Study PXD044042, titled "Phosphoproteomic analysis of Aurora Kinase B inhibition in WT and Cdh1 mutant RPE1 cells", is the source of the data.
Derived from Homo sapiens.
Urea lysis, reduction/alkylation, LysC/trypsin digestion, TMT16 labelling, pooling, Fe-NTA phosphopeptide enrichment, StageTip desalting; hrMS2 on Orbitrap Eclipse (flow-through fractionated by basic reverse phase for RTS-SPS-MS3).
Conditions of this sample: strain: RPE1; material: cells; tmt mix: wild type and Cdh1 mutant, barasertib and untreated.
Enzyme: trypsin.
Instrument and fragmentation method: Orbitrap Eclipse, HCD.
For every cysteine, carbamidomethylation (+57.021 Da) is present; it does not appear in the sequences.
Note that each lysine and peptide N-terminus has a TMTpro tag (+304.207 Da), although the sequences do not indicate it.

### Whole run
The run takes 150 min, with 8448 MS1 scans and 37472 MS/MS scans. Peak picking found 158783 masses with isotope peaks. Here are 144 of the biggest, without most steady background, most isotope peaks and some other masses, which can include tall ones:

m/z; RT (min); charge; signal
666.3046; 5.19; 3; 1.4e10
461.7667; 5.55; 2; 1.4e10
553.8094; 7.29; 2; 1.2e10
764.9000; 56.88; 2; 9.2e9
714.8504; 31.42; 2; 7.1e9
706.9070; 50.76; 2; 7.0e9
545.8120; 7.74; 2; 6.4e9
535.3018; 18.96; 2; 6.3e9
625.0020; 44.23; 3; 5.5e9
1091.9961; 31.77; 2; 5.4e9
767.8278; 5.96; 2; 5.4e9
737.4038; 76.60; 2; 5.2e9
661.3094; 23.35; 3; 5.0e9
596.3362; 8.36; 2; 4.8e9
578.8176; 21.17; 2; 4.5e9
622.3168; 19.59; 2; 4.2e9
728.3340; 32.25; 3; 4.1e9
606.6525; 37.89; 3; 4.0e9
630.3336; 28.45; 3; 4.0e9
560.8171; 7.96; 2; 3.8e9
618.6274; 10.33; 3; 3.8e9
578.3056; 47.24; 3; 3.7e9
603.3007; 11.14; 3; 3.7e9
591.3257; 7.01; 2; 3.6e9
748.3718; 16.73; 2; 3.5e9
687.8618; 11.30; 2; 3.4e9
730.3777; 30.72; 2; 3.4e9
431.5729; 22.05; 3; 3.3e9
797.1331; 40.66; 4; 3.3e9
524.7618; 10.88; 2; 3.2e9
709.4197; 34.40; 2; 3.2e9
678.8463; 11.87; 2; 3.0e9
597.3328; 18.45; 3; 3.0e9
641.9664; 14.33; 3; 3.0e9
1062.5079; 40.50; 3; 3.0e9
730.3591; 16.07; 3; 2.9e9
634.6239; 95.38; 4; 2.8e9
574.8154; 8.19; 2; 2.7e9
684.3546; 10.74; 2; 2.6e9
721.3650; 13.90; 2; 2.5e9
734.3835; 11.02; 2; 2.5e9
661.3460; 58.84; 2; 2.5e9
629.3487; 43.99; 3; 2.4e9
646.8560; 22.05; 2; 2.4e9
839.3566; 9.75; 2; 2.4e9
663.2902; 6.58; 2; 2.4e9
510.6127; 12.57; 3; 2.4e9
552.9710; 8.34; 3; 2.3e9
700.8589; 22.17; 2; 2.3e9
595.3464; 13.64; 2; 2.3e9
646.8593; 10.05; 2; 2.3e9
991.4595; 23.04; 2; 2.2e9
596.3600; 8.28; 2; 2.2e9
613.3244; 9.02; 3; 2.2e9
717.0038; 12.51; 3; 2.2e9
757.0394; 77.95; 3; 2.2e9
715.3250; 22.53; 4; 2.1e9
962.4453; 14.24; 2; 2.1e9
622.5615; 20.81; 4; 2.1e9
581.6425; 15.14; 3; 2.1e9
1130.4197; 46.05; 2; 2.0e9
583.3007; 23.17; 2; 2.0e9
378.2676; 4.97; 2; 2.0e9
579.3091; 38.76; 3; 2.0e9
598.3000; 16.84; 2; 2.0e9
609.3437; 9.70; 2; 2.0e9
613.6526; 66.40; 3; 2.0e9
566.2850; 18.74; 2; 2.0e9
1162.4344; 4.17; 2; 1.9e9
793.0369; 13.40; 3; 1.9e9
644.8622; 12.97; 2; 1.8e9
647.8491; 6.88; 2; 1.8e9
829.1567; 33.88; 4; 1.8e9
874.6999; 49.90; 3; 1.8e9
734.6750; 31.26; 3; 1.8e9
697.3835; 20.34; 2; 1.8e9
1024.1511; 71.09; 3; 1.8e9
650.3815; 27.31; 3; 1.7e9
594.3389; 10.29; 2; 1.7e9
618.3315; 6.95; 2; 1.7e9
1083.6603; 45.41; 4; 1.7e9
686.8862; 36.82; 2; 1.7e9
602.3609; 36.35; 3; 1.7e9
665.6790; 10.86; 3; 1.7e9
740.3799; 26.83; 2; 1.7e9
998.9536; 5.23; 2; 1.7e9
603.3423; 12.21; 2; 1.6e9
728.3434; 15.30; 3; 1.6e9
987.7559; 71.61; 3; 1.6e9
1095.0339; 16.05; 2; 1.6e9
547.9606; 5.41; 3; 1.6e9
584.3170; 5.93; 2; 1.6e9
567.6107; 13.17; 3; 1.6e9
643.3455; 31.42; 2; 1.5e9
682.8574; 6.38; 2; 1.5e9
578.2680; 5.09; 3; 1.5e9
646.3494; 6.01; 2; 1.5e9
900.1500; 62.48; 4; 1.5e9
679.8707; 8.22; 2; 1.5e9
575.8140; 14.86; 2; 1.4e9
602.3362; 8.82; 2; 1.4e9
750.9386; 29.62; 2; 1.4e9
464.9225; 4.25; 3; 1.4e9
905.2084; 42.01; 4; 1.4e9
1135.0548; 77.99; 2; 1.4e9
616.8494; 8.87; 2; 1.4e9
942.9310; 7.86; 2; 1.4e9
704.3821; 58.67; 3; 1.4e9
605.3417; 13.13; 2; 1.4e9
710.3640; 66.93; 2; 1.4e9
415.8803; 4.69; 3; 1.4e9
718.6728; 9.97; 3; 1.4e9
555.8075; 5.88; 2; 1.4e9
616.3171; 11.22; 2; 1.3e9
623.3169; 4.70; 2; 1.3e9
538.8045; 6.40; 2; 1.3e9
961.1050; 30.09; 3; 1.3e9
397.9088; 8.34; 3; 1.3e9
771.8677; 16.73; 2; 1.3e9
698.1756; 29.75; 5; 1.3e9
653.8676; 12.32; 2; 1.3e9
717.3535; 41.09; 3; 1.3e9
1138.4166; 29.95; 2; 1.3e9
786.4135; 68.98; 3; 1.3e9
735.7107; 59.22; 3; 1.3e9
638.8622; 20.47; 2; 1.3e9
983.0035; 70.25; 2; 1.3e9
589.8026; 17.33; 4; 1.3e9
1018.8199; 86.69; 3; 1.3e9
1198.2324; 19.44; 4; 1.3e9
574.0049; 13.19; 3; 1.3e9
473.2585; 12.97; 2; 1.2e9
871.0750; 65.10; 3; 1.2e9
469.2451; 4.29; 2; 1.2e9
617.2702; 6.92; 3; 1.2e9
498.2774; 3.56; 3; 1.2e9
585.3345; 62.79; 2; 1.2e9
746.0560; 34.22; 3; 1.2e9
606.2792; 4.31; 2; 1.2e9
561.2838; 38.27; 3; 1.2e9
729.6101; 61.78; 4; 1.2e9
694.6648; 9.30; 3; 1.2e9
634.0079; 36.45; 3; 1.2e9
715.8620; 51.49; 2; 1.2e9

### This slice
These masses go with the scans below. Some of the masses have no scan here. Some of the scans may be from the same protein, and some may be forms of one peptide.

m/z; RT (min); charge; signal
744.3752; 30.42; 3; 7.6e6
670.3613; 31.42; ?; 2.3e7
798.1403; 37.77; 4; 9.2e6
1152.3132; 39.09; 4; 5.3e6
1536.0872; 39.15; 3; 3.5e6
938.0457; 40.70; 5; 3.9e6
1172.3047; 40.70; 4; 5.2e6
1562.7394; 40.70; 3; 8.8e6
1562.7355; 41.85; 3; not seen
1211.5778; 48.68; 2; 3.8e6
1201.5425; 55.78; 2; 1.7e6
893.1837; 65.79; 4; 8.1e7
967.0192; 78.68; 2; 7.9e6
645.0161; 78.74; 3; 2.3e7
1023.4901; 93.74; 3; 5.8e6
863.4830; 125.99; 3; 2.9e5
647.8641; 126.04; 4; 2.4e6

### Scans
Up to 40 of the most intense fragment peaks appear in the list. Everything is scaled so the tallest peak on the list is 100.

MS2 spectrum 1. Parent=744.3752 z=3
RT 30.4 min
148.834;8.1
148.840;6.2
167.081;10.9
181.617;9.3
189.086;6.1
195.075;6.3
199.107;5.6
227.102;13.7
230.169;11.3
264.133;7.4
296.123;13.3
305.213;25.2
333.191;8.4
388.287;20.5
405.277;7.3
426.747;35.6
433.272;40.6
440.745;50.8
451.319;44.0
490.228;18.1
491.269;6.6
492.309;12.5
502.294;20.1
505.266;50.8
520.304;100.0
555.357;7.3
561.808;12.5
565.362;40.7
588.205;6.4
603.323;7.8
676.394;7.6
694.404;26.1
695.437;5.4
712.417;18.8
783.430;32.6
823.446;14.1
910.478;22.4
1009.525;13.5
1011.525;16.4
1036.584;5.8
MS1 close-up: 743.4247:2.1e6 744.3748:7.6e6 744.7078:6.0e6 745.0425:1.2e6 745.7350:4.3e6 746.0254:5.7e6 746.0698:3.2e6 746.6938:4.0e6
Candidate: QSPPS(ph)PELTSEENK
Probability: 98%
Source protein: Heat shock protein 105 kDa (HSPH1, Q92598)
What each peak is: int(TS) at 189.086, int(PE-CO) at 199.107, int(PE) at 227.102, tag ion at 305.213, a(1) at 405.277, b(1) at 433.272, y(1) at 451.319, a(2) at 492.309, b(2)-H2O at 502.294, b(2) at 520.304, y(2) at 565.362, int(PPS(ph)PE) at 588.205, y(3)-H2O at 676.394, y(3) at 694.404, b(5)-H3PO4 at 783.430, y(4) at 823.446, y(5) at 910.478, b(7)-H3PO4 at 1009.525, y(6) at 1011.525

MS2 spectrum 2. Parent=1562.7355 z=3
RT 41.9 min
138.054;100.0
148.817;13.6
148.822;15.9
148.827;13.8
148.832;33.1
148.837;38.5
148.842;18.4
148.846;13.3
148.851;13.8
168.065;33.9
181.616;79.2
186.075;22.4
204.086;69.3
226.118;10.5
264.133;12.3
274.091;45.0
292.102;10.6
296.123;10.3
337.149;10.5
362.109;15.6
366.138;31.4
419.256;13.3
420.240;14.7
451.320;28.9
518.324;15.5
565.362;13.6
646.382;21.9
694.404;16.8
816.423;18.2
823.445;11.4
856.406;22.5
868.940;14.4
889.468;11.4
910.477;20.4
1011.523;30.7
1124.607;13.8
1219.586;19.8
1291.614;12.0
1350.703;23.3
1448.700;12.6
Candidate: NVQQDNSEAGTQPQVQTDAQQTSQSPPS(ph)PELTSEENK
Probability: 35%
Close rivals: NVQQDNSEAGTQPQVQTDAQQTSQS(ph)PPSPELTSEENK [30%]; NVQQDNSEAGTQPQVQTDAQQTS(ph)QSPPSPELTSEENK [10%]; NVQQDNSEAGTQPQVQTDAQQT(ph)SQSPPSPELTSEENK [5%]; anything else [20%]
Source protein: Heat shock protein 105 kDa (HSPH1, Q92598)
What each peak is for the first candidate: int(PPS(ph)) at 362.109, b(1) at 419.256, y(1) at 451.320, b(2) at 518.324, y(2) at 565.362, b(3) at 646.382, y(3) at 694.404, y(4) at 823.445, y(12)^2 at 856.406, b(5) at 889.468, y(5) at 910.477, y(6) at 1011.523, y(7) at 1124.607, b(8) at 1219.586, y(9) at 1350.703, b(11) at 1448.700

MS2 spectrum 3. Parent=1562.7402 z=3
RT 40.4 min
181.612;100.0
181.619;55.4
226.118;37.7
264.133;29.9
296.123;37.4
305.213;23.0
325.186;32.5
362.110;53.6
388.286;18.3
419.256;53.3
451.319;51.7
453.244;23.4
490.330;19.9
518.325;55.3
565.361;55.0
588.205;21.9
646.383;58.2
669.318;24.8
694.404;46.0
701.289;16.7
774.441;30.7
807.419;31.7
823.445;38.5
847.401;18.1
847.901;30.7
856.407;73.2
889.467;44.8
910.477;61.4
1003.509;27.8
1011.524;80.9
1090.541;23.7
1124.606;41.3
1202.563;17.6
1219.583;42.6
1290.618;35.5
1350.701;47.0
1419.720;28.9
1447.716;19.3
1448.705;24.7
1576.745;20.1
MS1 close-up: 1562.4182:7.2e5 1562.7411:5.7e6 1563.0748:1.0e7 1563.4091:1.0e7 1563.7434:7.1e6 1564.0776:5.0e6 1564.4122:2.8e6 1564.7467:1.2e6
Compared with scan 1, the neutral mass is about 2455.09 Da heavier. Recurring here: that scan's y(1), y(2), y(3), y(4), y(5) and y(6).
Candidate: NVQQDNSEAGTQPQVQTDAQQTSQSPPS(ph)PELTSEENK
Probability: 98%
Source protein: Heat shock protein 105 kDa (HSPH1, Q92598)
What each peak is: int(QP) at 226.118, tag ion at 305.213, int(PQV) at 325.186, int(PPS(ph)) at 362.110, b(1) at 419.256, y(1) at 451.319, int(QPQV) at 453.244, a(2) at 490.330, b(2) at 518.325, y(2) at 565.361, int(PPS(ph)PE) at 588.205, b(3) at 646.383, int(PQVQTD) at 669.318, y(3) at 694.404, int(PPS(ph)PEL) at 701.289, b(4) at 774.441, y(12)-H3PO4^2 at 807.419, y(4) at 823.445, y(12)-H2O^2 at 847.401, y(12)-NH3^2 at 847.901, y(12)^2 at 856.407, b(5) at 889.467, y(5) at 910.477, b(6) at 1003.509, y(6) at 1011.524, b(7) at 1090.541, y(7) at 1124.606, b(8)-NH3 at 1202.563, b(8) at 1219.583, b(9) at 1290.618, y(9) at 1350.701, y(10)-H3PO4 at 1419.720, b(12) at 1576.745

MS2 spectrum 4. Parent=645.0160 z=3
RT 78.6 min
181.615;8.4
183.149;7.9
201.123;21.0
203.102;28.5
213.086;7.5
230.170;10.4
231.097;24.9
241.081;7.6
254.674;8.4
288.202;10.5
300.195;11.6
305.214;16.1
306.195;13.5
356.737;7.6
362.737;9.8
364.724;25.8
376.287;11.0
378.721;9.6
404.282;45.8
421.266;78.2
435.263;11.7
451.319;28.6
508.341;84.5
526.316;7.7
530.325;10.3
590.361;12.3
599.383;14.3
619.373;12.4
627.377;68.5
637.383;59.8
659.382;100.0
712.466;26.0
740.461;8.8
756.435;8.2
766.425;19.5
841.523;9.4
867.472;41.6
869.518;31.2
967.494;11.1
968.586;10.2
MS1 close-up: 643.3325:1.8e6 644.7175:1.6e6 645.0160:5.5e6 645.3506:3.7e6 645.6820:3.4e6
Candidate: VWS(ph)PLVTEEGK
Probability: 99%
Source protein: PDZ and LIM domain protein 1 (PDLIM1, O00151)
What each peak is: int(VT) at 201.123, int(TE-CO) at 203.102, int(TE-H2O) at 213.086, int(TE) at 231.097, y(2)^2 at 254.674, tag ion at 305.214, a(1) at 376.287, b(1) at 404.282, y(1) at 451.319, y(2) at 508.341, b(2) at 590.361, y(3)-H2O at 619.373, y(3) at 637.383, b(3)-H3PO4 at 659.382, b(4)-H3PO4 at 756.435, y(4) at 766.425, y(5) at 867.472, b(5)-H3PO4 at 869.518, b(5) at 967.494, b(6)-H3PO4 at 968.586

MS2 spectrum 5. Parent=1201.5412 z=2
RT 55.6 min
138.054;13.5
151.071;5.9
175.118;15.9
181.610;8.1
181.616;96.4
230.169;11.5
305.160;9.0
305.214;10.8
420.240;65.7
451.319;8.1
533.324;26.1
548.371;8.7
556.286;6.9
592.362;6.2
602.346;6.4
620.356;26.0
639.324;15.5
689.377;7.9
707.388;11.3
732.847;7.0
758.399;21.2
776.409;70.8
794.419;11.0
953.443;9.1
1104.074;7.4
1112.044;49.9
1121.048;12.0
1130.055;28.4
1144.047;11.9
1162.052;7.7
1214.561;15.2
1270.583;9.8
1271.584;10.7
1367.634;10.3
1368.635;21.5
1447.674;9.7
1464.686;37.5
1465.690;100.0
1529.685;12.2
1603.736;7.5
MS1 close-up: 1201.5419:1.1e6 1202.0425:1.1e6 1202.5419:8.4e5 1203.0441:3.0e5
Candidate: DLSSSPPGPY(ph)GQEM(ox)YAFR
Probability: 45%
Close rivals: DLSSS(ph)PPGPYGQEM(ox)YAFR [40%]; anything else [15%]
Source protein: 5'-AMP-activated protein kinase subunit beta-2 (PRKAB2, O43741)
What each peak is for the first candidate: y(1) at 175.118, y(2)-NH3 at 305.160, tag ion at 305.214, b(1) at 420.240, b(2) at 533.324, y(4) at 556.286, a(3) at 592.362, b(3)-H2O at 602.346, b(3) at 620.356, y(5)-CH4SO at 639.324, b(4)-H2O at 689.377, b(4) at 707.388, b(5)-H2O at 776.409, b(5) at 794.419, y(8)-CH4SO at 953.443

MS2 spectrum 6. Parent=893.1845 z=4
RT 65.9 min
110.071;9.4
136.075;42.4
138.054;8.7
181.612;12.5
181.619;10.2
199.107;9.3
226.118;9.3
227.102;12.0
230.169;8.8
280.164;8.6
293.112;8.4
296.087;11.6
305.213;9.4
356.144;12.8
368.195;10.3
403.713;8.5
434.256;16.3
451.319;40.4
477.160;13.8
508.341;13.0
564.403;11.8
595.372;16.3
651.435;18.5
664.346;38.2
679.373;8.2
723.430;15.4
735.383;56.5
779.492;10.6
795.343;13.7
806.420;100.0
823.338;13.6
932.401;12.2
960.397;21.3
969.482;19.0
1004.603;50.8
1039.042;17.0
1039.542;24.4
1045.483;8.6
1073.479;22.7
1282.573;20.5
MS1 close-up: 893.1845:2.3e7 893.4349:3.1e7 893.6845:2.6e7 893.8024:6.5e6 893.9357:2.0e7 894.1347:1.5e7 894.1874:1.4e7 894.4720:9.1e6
Candidate: ETEAAYES(ph)DIPEELCGHHLPQQSLK
Probability: 99%
Source protein: DIS3-like exonuclease 2 (DIS3L2, Q8IYB7)
What each peak is: imm H at 110.071, imm Y at 136.075, int(PE-CO) at 199.107, int(PQ) at 226.118, int(PE) at 227.102, int(YE) at 293.112, tag ion at 305.213, int(PEE) at 356.144, b(1) at 434.256, y(1) at 451.319, y(2) at 564.403, y(3) at 651.435, b(3) at 664.346, b(4) at 735.383, y(4) at 779.492, b(5) at 806.420, b(6) at 969.482, y(6) at 1004.603, y(15)^2 at 1039.042, y(15)^2 isotope at 1039.542, b(9)-H3PO4 at 1282.573

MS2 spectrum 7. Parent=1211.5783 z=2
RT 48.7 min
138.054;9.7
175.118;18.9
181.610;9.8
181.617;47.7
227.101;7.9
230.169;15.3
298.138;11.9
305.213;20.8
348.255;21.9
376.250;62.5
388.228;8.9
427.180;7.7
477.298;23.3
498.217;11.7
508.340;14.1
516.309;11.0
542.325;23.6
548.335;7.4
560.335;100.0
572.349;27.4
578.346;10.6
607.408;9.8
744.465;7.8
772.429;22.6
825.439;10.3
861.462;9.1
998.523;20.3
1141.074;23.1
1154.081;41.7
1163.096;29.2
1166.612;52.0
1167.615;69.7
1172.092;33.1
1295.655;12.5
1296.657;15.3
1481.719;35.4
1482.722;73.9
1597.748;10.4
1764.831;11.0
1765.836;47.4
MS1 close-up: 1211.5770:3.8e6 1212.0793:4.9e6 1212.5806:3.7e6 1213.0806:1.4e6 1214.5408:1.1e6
Candidate: ATT(ph)PADGEEPAPEAEALAAAR
Probability: 99%
Source protein: EKC/KEOPS complex subunit TP53RK (TP53RK, Q96S44)
What each peak is: y(1) at 175.118, int(EP) at 227.101, int(EPA) at 298.138, tag ion at 305.213, a(1) at 348.255, b(1) at 376.250, y(4) at 388.228, int(EEPA) at 427.180, b(2) at 477.298, int(PEAEA) at 498.217, b(3)-H3PO4 at 560.335, y(6) at 572.349, y(8) at 772.429, y(10) at 998.523, y(12) at 1166.612, y(12) isotope at 1167.615, y(13) at 1295.655, y(13) isotope at 1296.657, y(15) at 1481.719, y(18) at 1764.831

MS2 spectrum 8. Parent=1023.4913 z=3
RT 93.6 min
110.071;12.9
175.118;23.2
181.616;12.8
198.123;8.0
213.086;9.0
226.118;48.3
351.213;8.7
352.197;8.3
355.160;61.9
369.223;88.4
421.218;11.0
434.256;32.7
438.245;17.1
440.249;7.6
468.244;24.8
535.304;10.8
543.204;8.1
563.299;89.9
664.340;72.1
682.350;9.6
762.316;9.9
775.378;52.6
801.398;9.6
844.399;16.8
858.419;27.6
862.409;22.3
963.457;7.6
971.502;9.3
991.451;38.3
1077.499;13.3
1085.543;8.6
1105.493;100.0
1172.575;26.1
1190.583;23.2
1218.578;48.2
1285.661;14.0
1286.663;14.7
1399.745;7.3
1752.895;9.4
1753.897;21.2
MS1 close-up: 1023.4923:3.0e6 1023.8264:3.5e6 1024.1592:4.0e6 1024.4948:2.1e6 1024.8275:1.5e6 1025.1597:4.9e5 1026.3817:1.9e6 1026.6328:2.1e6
Candidate: EEPDSENIPQELLSNLGHPES(ph)PPR
Probability: 99%
Source protein: S-phase kinase-associated protein 2 (SKP2, Q13309)
What each peak is: imm H at 110.071, y(1) at 175.118, int(PQ-CO) at 198.123, int(PD) at 213.086, int(PQ) at 226.118, y(3)-H2O at 351.213, y(3)-NH3 at 352.197, int(PQE) at 355.160, y(3) at 369.223, b(1) at 434.256, y(4)-H3PO4 at 438.245, int(IPQE) at 468.244, a(2) at 535.304, int(PDSEN) at 543.204, b(2) at 563.299, y(6)-H3PO4 at 664.340, y(6) at 762.316, b(4) at 775.378, y(7)-H3PO4 at 801.398, b(5)-H2O at 844.399, y(8)-H3PO4 at 858.419, b(5) at 862.409, a(6) at 963.457, y(9)-H3PO4 at 971.502, b(6) at 991.451, a(7) at 1077.499, y(10)-H3PO4 at 1085.543, b(7) at 1105.493, y(11)-H3PO4 at 1172.575, a(8) at 1190.583, b(8) at 1218.578, y(12)-H3PO4 at 1285.661, y(12)-H3PO4 isotope at 1286.663, y(16)-H3PO4 at 1752.895

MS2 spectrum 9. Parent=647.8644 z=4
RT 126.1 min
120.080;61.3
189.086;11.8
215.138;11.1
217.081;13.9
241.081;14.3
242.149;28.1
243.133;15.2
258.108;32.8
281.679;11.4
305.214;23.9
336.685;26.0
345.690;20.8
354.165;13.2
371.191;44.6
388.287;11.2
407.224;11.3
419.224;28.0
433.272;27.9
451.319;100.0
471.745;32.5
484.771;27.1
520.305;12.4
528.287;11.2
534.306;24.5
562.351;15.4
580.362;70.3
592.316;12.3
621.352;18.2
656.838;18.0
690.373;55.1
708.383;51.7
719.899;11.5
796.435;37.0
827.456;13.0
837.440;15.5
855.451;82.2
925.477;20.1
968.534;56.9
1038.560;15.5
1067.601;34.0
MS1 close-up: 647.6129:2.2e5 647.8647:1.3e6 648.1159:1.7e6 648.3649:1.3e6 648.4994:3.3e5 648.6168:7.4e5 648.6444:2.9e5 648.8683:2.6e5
Candidate: QSTSFLVLQEILESEEK
Probability: 99%
Source protein: PDZ and LIM domain protein 1 (PDLIM1, O00151)
What each peak is: imm F at 120.080, int(ST) at 189.086, int(EI-CO) at 215.138, int(ES) at 217.081, int(LQ) at 242.149, int(EI) at 243.133, int(QE) at 258.108, y(2)-H2O^2 at 281.679, tag ion at 305.214, int(LQE) at 371.191, b(1) at 433.272, y(1) at 451.319, b(2) at 520.305, y(2)-H2O at 562.351, y(2) at 580.362, b(3) at 621.352, b(4)-H2O at 690.373, b(4) at 708.383, y(4) at 796.435, a(5) at 827.456, b(5)-H2O at 837.440, b(5) at 855.451, y(5) at 925.477, b(6) at 968.534, y(6) at 1038.560, b(7) at 1067.601

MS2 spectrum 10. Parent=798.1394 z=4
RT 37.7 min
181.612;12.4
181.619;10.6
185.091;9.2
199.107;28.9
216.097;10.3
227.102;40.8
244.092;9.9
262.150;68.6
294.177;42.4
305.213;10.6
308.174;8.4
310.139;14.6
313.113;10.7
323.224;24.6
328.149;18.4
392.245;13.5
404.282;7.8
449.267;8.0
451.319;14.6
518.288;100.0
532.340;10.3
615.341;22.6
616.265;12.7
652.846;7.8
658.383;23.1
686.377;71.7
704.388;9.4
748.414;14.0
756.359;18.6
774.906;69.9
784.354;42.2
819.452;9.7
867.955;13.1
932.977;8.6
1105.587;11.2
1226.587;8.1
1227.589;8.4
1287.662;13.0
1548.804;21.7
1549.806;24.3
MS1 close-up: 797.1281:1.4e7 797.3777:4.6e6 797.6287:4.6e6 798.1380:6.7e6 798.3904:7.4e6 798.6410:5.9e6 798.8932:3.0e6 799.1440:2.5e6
Candidate: VQTDAQQTSQS(ph)PPSPELTSEENK
Probability: 20%
Close rivals: VQTDAQQTSQSPPS(ph)PELTSEENK [15%]; VQTDAQQTSQSPPSPELTS(ph)EENK [10%]; VQTDAQQTS(ph)QSPPSPELTSEENK [5%]; anything else [50%]
Source protein: Heat shock protein 105 kDa (HSPH1, Q92598), if the peptide is right
What each peak is for the first candidate: tag ion at 305.213, b(1) at 404.282, y(1) at 451.319, b(2) at 532.340, b(4) at 748.414, b(5) at 819.452

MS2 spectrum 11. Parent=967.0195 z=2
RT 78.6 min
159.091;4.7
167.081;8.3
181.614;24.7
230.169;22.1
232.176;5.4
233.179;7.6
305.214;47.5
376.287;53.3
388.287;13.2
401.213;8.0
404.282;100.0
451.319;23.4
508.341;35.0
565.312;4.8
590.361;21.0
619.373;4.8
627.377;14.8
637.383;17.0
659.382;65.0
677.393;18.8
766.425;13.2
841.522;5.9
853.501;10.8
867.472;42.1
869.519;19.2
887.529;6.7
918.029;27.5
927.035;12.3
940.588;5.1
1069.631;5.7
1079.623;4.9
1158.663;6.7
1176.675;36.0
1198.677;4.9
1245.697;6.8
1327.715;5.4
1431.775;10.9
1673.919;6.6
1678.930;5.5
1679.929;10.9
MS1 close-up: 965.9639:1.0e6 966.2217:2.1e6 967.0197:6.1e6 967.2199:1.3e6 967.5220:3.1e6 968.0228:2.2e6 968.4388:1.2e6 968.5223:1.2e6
The same neutral mass as scan 4, at another charge and at about the same time. Shared peaks include scan 4's b(1), b(2), y(1), y(2), y(3), y(4) and y(5).
Candidate: VWS(ph)PLVTEEGK
Probability: 99%
Source protein: PDZ and LIM domain protein 1 (PDLIM1, O00151)
What each peak is: imm W at 159.091, tag ion at 305.214, a(1) at 376.287, b(1) at 404.282, y(1) at 451.319, y(2) at 508.341, b(2) at 590.361, y(3)-H2O at 619.373, y(3) at 637.383, b(3)-H3PO4 at 659.382, y(4) at 766.425, y(5) at 867.472, b(5)-H3PO4 at 869.519, precursor-H3PO4^2 at 918.029, b(7)-H3PO4 at 1069.631, y(7) at 1079.623, y(8)-H2O at 1158.663, y(8) at 1176.675, b(8)-H3PO4 at 1198.677, y(9)-H3PO4 at 1245.697, b(9)-H3PO4 at 1327.715, y(10)-H3PO4 at 1431.775

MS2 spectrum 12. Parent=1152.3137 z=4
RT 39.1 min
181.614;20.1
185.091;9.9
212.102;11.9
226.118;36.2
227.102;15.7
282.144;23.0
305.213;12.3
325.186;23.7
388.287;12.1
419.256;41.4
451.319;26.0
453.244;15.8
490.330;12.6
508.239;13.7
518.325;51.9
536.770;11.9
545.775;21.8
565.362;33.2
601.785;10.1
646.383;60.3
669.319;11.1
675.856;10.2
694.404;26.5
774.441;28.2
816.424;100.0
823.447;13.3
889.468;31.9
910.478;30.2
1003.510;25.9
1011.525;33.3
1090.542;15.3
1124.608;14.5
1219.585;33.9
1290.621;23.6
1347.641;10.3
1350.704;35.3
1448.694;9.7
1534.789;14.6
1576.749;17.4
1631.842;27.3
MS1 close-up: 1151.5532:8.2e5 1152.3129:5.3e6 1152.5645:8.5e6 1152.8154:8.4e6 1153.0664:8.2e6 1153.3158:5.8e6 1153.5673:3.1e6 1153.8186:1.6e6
Compared with scan 3, the neutral mass is about 79.97 Da lighter. Recurring here: scan 3's y(1), y(2), y(3), y(4), y(5), y(6), y(7) and y(9). Shifted by that mass, divided by the ion's charge: that scan's y(12)^2 to 816.424.
Candidate: NVQQDNSEAGTQPQVQTDAQQTSQSPPSPELTSEENK
Probability: 99%
Source protein: Heat shock protein 105 kDa (HSPH1, Q92598)
What each peak is: int(SP) at 185.091, int(QP) at 226.118, int(PE) at 227.102, int(SPP) at 282.144, tag ion at 305.213, int(PQV) at 325.186, b(1) at 419.256, y(1) at 451.319, int(QPQV) at 453.244, a(2) at 490.330, int(PPSPE) at 508.239, b(2) at 518.325, y(2) at 565.362, b(3) at 646.383, int(PQVQTD) at 669.319, y(9)^2 at 675.856, y(3) at 694.404, b(4) at 774.441, y(12)^2 at 816.424, y(4) at 823.447, b(5) at 889.468, y(5) at 910.478, b(6) at 1003.510, y(6) at 1011.525, b(7) at 1090.542, y(7) at 1124.608, b(8) at 1219.585, b(9) at 1290.621, b(10) at 1347.641, y(9) at 1350.704, b(11) at 1448.694, y(11) at 1534.789, b(12) at 1576.749, y(12) at 1631.842

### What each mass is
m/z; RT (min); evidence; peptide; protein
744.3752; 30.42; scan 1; QSPPS(ph)PELTSEENK; HSPH1
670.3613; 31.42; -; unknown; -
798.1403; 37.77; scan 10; VQTDAQQTSQS(ph)PPSPELTSEENK (only a guess); HSPH1, if the peptide is right
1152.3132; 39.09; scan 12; NVQQDNSEAGTQPQVQTDAQQTSQSPPSPELTSEENK; HSPH1
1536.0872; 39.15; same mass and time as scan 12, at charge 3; NVQQDNSEAGTQPQVQTDAQQTSQSPPSPELTSEENK; HSPH1
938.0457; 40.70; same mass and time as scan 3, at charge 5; NVQQDNSEAGTQPQVQTDAQQTSQSPPS(ph)PELTSEENK; HSPH1
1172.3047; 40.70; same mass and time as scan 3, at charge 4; NVQQDNSEAGTQPQVQTDAQQTSQSPPS(ph)PELTSEENK; HSPH1
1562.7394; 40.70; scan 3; NVQQDNSEAGTQPQVQTDAQQTSQSPPS(ph)PELTSEENK; HSPH1
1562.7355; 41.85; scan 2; NVQQDNSEAGTQPQVQTDAQQTSQSPPS(ph)PELTSEENK (site uncertain); HSPH1
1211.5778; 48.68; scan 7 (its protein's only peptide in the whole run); ATT(ph)PADGEEPAPEAEALAAAR; TP53RK (rests on one peptide)
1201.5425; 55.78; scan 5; DLSSSPPGPY(ph)GQEM(ox)YAFR (site uncertain); PRKAB2
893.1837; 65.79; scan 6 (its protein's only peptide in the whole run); ETEAAYES(ph)DIPEELCGHHLPQQSLK; DIS3L2 (rests on one peptide)
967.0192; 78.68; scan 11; VWS(ph)PLVTEEGK; PDLIM1
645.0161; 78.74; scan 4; VWS(ph)PLVTEEGK; PDLIM1
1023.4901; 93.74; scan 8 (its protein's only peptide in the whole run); EEPDSENIPQELLSNLGHPES(ph)PPR; SKP2 (rests on one peptide)
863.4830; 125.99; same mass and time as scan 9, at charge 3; QSTSFLVLQEILESEEK; PDLIM1
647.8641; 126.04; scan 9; QSTSFLVLQEILESEEK; PDLIM1

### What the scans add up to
- Scans 1, 2, 3 and 12: 2 peptides of Heat shock protein 105 kDa (HSPH1, Q92598). These scans cover residues 530-566 of its 858 residues. Scan 10 may belong here too.
- Scans 4, 9 and 11: 2 peptides of PDZ and LIM domain protein 1 (PDLIM1, O00151). These scans cover residues 88-98 and 212-228 of its 329 residues.